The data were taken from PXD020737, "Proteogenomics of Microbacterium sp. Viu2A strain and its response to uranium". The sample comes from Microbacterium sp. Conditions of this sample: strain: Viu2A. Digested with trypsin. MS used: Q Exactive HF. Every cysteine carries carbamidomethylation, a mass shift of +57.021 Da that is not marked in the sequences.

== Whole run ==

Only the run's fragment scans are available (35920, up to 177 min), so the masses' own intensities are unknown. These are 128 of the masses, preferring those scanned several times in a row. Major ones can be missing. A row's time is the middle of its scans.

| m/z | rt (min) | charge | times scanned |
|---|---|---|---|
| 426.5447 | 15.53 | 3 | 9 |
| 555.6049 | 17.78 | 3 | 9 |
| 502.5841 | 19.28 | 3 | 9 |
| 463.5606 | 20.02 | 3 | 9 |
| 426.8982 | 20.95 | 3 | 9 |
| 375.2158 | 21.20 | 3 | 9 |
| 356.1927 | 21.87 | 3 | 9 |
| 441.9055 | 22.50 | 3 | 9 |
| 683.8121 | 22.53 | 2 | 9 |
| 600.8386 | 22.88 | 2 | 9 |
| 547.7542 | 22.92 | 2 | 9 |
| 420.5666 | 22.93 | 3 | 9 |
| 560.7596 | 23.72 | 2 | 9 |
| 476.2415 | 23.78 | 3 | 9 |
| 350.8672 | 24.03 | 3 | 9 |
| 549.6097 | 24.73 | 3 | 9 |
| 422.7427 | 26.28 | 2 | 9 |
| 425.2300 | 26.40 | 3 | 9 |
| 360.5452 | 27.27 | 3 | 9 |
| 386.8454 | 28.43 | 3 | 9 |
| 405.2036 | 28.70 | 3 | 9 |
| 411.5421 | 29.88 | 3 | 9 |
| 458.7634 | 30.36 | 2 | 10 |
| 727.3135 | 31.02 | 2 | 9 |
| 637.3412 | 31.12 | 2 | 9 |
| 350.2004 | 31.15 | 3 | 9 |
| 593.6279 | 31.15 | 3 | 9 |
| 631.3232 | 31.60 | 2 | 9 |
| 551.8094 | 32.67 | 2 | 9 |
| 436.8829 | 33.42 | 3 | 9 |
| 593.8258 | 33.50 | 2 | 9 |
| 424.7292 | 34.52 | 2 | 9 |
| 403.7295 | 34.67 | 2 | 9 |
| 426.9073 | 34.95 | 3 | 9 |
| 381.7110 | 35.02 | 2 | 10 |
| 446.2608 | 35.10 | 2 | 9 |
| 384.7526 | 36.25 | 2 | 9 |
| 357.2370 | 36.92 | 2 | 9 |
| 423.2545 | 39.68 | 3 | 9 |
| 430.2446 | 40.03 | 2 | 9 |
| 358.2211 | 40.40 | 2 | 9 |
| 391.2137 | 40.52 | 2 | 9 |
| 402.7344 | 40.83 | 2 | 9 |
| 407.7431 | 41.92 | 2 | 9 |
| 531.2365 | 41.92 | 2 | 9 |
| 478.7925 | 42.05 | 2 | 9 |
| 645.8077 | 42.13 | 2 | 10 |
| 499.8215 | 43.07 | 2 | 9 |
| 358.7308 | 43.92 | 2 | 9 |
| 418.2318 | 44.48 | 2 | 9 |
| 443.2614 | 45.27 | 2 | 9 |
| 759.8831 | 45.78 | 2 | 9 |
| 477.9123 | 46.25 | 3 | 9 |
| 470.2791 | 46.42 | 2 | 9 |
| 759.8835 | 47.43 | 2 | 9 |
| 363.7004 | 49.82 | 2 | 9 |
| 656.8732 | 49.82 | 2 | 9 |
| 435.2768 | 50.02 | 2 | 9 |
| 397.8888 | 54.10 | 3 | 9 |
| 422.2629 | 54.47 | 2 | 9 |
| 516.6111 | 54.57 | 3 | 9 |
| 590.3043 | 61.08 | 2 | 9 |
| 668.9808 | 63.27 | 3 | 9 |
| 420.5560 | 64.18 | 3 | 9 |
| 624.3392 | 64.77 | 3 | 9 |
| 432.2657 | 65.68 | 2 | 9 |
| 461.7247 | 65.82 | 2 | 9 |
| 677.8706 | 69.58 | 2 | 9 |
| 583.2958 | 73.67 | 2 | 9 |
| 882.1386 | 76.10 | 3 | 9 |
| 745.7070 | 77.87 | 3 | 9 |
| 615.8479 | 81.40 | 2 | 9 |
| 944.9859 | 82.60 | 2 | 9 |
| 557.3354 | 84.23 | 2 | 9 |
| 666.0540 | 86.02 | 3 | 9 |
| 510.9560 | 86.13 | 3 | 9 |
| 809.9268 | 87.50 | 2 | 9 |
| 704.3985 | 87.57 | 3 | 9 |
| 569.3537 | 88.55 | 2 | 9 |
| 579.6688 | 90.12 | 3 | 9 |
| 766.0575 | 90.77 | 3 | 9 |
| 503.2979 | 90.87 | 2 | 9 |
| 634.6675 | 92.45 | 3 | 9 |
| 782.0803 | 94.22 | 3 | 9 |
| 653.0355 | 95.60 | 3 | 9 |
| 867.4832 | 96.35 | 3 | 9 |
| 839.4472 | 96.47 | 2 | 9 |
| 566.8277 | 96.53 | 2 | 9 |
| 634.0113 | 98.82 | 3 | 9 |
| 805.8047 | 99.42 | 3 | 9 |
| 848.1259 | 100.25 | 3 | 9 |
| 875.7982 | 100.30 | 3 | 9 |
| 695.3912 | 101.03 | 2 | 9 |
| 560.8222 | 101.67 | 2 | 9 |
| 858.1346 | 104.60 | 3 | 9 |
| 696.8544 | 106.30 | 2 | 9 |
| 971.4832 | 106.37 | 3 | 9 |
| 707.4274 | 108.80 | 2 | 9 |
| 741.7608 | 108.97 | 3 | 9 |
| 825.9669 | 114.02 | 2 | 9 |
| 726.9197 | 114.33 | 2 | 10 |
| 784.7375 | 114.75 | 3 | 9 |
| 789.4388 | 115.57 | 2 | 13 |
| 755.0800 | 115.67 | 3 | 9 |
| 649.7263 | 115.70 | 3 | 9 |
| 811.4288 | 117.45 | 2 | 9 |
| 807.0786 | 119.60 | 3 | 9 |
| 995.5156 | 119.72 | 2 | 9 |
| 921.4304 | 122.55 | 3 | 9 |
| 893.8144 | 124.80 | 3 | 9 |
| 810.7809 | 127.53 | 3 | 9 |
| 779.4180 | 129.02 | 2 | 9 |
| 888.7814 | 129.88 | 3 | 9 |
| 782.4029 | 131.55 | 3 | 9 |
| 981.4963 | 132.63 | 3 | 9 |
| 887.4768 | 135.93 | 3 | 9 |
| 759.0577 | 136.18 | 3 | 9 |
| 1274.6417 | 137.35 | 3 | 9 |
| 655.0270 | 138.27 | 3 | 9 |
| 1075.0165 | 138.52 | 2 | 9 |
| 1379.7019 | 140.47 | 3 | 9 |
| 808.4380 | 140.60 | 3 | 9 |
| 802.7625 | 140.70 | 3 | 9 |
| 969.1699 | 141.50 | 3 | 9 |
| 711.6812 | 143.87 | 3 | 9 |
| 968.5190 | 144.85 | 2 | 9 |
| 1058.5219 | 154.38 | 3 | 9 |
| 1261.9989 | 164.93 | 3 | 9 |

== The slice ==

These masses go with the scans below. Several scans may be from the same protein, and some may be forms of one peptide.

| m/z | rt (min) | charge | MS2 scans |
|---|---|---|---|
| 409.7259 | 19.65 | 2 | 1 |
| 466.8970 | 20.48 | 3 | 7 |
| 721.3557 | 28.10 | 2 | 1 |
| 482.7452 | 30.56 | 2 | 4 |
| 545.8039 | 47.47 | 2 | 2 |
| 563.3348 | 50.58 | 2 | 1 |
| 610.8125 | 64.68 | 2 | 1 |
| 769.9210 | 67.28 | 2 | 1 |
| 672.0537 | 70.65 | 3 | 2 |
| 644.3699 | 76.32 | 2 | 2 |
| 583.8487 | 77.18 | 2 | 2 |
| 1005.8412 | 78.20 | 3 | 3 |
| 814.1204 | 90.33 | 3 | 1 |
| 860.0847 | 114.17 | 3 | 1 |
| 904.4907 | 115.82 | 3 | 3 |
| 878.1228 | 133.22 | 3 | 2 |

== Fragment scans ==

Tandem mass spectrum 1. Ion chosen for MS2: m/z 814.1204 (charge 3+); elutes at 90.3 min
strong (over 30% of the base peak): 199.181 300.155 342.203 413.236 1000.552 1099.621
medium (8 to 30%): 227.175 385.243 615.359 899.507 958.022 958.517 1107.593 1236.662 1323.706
Ranking:
1) LIDALGGGVHALSHVTGGGIAANLAR [90%]
Source protein: Phosphoribosylformylglycinamidine cyclo-ligase (purM, A0A4Y4B8Z0, Microbacterium maritypicum)
Identified fragments: a2 = 199.181, b2 = 227.175, int. IDA = 300.155, b3 = 342.203, a4 = 385.243, b4 = 413.236, y6 = 615.359, y10 = 899.507, y21++ = 958.022, y21++ iso1 = 958.517, y11 = 1000.552, y12 = 1099.621, y24++ = 1107.593, y13 = 1236.662, y14 = 1323.706

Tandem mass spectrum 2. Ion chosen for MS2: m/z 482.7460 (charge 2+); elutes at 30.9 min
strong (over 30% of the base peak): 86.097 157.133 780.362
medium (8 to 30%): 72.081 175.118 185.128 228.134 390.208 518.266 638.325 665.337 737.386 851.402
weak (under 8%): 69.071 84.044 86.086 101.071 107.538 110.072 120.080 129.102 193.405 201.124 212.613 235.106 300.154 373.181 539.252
Ranking:
1) IADFQNTR [99%]
Source protein: Acyl-CoA dehydrogenase (F6W70_11945, A0AAD3ZY67, Microbacterium maritypicum)
Identified fragments: Imm-Q-NH3 = 84.044, Imm-L/I = 86.097, Imm-Q = 101.071, Imm-F = 120.080, a2 = 157.133, y1 = 175.118, b2 = 185.128, b3 = 300.154, y3-NH3 = 373.181, y3 = 390.208, y4 = 518.266, y5 = 665.337, y6 = 780.362, y7 = 851.402

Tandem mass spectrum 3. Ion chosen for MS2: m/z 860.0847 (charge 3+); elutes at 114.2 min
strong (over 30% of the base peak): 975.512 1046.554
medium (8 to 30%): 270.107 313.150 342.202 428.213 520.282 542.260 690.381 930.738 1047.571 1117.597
Ranking:
1) AASPTNPYSEAGVDTAAGDLAVELMK [90%]
Source protein: Phosphoribosylformylglycinamidine cyclo-ligase (purM, A0A4Y4B8Z0, Microbacterium maritypicum)
Identified fragments: int. PTN = 313.150, int. VEL = 342.202, b5 = 428.213, y4 = 520.282, b6 = 542.260, y6 = 690.381, y9 = 975.512, y10 = 1046.554, y11 = 1117.597

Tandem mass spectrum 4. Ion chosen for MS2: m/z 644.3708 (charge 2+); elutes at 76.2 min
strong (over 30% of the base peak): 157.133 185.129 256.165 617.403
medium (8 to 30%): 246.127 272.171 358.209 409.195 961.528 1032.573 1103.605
Ranking:
1) ALAASEQPFLLK [90%]
Source protein: isochorismate synthase (F6W70_02810, A0AAD3X336, Microbacterium maritypicum)
Identified fragments: a2 = 157.133, b2 = 185.129, b3 = 256.165, int. PFL = 358.209, y5 = 617.403, y8 = 961.528, y9 = 1032.573, y10 = 1103.605

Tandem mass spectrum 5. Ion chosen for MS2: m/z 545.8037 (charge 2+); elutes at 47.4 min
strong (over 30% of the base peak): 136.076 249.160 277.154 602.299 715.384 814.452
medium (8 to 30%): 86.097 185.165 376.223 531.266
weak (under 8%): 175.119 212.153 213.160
Ranking:
1) YLVIANAGNR [99%]
Source protein: Aminomethyltransferase (gcvT, A0A4Y4B4X4, Microbacterium maritypicum)
Identified fragments: Imm-L/I = 86.097, Imm-Y = 136.076, y1 = 175.119, int. LV-CO = 185.165, int. LV = 213.160, a2 = 249.160, b2 = 277.154, b3 = 376.223, y5 = 531.266, y6 = 602.299, y7 = 715.384, y8 = 814.452

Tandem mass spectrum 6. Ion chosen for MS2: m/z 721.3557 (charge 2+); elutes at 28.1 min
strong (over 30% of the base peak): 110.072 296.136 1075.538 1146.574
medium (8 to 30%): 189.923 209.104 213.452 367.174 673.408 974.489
Ranking:
1) TGHATADDGQSILR [90%]
Source protein: Response regulator transcription factor (NMQ05_06025, A0ACD4B9Q8, Microbacterium maritypicum)
Identified fragments: Imm-H = 110.072, int. HA = 209.104, b3 = 296.136, b4 = 367.174, y9 = 974.489, y10 = 1075.538, y11 = 1146.574

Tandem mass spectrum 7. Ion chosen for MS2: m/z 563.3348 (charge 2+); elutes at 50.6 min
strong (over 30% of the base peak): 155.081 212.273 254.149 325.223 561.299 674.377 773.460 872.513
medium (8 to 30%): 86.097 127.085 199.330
Ranking:
1) GPVVVLAGAGTGK [90%]
Source protein: ATP-dependent helicase (NMQ05_11645, A0ACD4B2I9, Microbacterium maritypicum)
Identified fragments: Imm-L/I = 86.097, a2 = 127.085, b2 = 155.081, b3 = 254.149, y7 = 561.299, y8 = 674.377, y9 = 773.460, y10 = 872.513

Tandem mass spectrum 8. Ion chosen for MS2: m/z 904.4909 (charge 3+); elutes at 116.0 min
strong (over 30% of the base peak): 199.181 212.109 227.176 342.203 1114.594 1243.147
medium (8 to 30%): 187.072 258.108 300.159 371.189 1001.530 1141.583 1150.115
Ranking:
1) LLDAAGGIAWIGLYRPSPEEVASVAR [60%]
2) something unlisted [40%]
Source protein: Magnesium and cobalt transport protein CorA (NMQ05_00795, A0ACD4B5Y4, Microbacterium maritypicum), if the peptide is right
Identified fragments: int. DA = 187.072, a2 = 199.181, b2 = 227.176, int. DAA = 258.108, b3 = 342.203, y21++ = 1114.594, y11 = 1141.583, y22++ = 1150.115, y24++ = 1243.147

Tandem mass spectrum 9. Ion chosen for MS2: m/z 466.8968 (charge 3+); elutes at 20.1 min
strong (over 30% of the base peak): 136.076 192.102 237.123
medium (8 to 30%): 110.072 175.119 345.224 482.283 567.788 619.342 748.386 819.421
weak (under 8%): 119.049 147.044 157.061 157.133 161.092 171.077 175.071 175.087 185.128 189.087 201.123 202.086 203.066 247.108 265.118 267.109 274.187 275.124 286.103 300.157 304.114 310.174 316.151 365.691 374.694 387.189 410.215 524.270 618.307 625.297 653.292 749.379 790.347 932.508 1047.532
Ranking:
1) YTSDLAEHHAVR [99%]
Source protein: Aminomethyltransferase (gcvT, A0A4Y4B4X4, Microbacterium maritypicum)
Identified fragments: Imm-H = 110.072, Imm-Y = 136.076, int. LA-CO = 157.133, int. TS-CO = 161.092, int. TS-H2O = 171.077, int. SD-CO = 175.071, y1 = 175.119, int. LA = 185.128, int. TS = 189.087, int. SD = 203.066, a2 = 237.123, b2-H2O = 247.108, b2 = 265.118, int. EH = 267.109, y2 = 274.187, int. HH = 275.124, int. TSD-H2O = 286.103, int. DLA = 300.157, int. TSD = 304.114, y5++ = 310.174, int. SDL = 316.151, y3 = 345.224, y6-H2O++ = 365.691, y6++ = 374.694, int. SDLA = 387.189, y7++ = 410.215, y4 = 482.283, y9++ = 524.270, y10++ = 567.788, y11++ = 618.307, y5 = 619.342, y6 = 748.386, y7 = 819.421, y8 = 932.508, y9 = 1047.532

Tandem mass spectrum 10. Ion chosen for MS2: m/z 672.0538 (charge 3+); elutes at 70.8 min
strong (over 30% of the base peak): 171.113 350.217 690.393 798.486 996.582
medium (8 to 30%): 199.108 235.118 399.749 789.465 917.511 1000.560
Ranking:
1) VLHPTAAVAGTPTPSAIAAIR [90%]
Source protein: isochorismate synthase (F6W70_02810, A0AAD3X336, Microbacterium maritypicum)
Identified fragments: int. AV = 171.113, int. PT = 199.108, int. HP = 235.118, b3 = 350.217, y8++ = 399.749, b7 = 690.393, b8 = 789.465, y8 = 798.486, b10 = 917.511, y10 = 996.582, b11-H2O = 1000.560

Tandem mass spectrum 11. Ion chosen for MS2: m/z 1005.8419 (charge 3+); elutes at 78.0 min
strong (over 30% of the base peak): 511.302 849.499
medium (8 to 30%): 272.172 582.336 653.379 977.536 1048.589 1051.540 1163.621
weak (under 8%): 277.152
Ranking:
1) GVGAEAGPEVALPSAEGASTTDAQPVAAPAAPR [90%]
Source protein: SseB protein N-terminal domain-containing protein (MLI01_24100, A0A4Y4B6M8, Microbacterium maritypicum)
Identified fragments: y2 = 272.172, y5 = 511.302, y6 = 582.336, y7 = 653.379, y9 = 849.499, y10 = 977.536, y11 = 1048.589, b12 = 1051.540, y12 = 1163.621

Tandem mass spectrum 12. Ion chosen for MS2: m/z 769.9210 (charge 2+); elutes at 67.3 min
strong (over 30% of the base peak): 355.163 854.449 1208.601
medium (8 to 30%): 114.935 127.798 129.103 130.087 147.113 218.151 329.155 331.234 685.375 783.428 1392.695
Ranking:
1) GDRPLPFAPEQLAK [90%]
Source protein: SseB protein N-terminal domain-containing protein (MLI01_24100, A0A4Y4B6M8, Microbacterium maritypicum)
Identified fragments: y1-H2O = 129.103, y1-NH3 = 130.087, y1 = 147.113, y2 = 218.151, b3 = 329.155, y3 = 331.234, int. PEQ = 355.163, y6 = 685.375, b7 = 783.428, b8 = 854.449, b11 = 1208.601

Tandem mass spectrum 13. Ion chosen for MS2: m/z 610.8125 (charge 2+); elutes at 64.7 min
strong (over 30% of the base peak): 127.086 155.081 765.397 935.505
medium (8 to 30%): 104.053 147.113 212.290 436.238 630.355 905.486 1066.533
Ranking:
1) GPMGLSELTSTK [90%]
Source protein: Gamma-glutamyl phosphate reductase (proA, A0AAD4A0K4, Microbacterium maritypicum)
Identified fragments: Imm-M = 104.053, a2 = 127.086, y1 = 147.113, b2 = 155.081, y4 = 436.238, y7 = 765.397, y9 = 935.505, y10 = 1066.533

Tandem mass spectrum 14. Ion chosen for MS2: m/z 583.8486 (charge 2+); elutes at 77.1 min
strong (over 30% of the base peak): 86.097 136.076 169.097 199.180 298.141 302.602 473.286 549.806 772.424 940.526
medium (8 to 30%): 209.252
Ranking:
1) LLPAEAVLAGGR [90%]
Source protein: ACP synthase (RSA3_01965, A0A147FBX1, Microbacterium testaceum)
Identified fragments: Imm-L/I = 86.097, int. PA = 169.097, a2 = 199.180, int. PAE = 298.141, y5 = 473.286, y8 = 772.424, y10 = 940.526

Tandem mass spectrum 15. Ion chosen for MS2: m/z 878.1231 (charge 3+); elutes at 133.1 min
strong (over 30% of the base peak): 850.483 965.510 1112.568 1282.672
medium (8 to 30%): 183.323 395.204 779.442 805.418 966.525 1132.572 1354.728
Ranking:
1) ATHGPEVLGGVGGFAGLFDASALLGYR [90%]
Source protein: Phosphoribosylformylglycinamidine cyclo-ligase (purM, A0A4Y4B8Z0, Microbacterium maritypicum)
Identified fragments: y3 = 395.204, y7 = 779.442, b8 = 805.418, y8 = 850.483, y9 = 965.510, y10 = 1112.568, b13 = 1132.572, y12 = 1282.672

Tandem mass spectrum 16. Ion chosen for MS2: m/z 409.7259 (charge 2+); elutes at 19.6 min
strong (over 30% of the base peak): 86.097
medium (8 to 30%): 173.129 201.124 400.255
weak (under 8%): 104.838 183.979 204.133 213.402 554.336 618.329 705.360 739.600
Ranking:
1) ISAM[+15.9949]PVGK [99%]
Source protein: Aminomethyltransferase (gcvT, A0A4Y4B4X4, Microbacterium maritypicum)
Identified fragments: Imm-L/I = 86.097, a2 = 173.129, b2 = 201.124, y2 = 204.133, y4 = 400.255, y6 = 618.329, y7 = 705.360

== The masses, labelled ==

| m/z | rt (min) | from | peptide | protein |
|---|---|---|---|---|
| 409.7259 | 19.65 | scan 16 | ISAM[+15.9949]PVGK | gcvT |
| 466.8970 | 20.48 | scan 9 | YTSDLAEHHAVR | gcvT |
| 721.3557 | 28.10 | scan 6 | TGHATADDGQSILR | Response regulator transcription factor (A0ACD4B9Q8) |
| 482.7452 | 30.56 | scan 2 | IADFQNTR | Acyl-CoA dehydrogenase (A0AAD3ZY67) |
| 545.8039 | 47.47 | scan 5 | YLVIANAGNR | gcvT |
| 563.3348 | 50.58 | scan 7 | GPVVVLAGAGTGK | ATP-dependent helicase (A0ACD4B2I9) |
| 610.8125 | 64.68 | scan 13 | GPMGLSELTSTK | proA |
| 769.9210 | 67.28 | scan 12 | GDRPLPFAPEQLAK | SseB protein N-terminal domain-containing protein (A0A4Y4B6M8) |
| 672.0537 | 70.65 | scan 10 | VLHPTAAVAGTPTPSAIAAIR | isochorismate synthase (A0AAD3X336) |
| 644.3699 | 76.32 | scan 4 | ALAASEQPFLLK | isochorismate synthase (A0AAD3X336) |
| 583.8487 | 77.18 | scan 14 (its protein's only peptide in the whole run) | LLPAEAVLAGGR | ACP synthase (A0A147FBX1) (rests on one peptide) |
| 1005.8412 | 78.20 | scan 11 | GVGAEAGPEVALPSAEGASTTDAQPVAAPAAPR | SseB protein N-terminal domain-containing protein (A0A4Y4B6M8) |
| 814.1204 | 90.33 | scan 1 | LIDALGGGVHALSHVTGGGIAANLAR | purM |
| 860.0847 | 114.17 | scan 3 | AASPTNPYSEAGVDTAAGDLAVELMK | purM |
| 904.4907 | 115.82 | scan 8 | LLDAAGGIAWIGLYRPSPEEVASVAR (uncertain) | Magnesium and cobalt transport protein CorA (A0ACD4B5Y4), if the peptide is right |
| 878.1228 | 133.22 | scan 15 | ATHGPEVLGGVGGFAGLFDASALLGYR | purM |

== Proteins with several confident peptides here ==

- Scans 1, 3 and 15: 3 peptides of Phosphoribosylformylglycinamidine cyclo-ligase (purM, A0A4Y4B8Z0, Microbacterium maritypicum). These scans cover residues 2-27, 32-58 and 239-264 of its 369 residues.
- Scans 4 and 10: 2 peptides of isochorismate synthase (F6W70_02810, A0AAD3X336, Microbacterium maritypicum). These scans cover residues 283-294 and 321-341 of its 417 residues.
- Scans 5, 9 and 16: 3 peptides of Aminomethyltransferase (gcvT, A0A4Y4B4X4, Microbacterium maritypicum). These scans cover residues 32-43, 76-83 and 110-119 of its 400 residues.
- Scans 11 and 12: 2 peptides of SseB protein N-terminal domain-containing protein (MLI01_24100, A0A4Y4B6M8, Microbacterium maritypicum). These scans cover residues 59-91 and 333-346 of its 385 residues.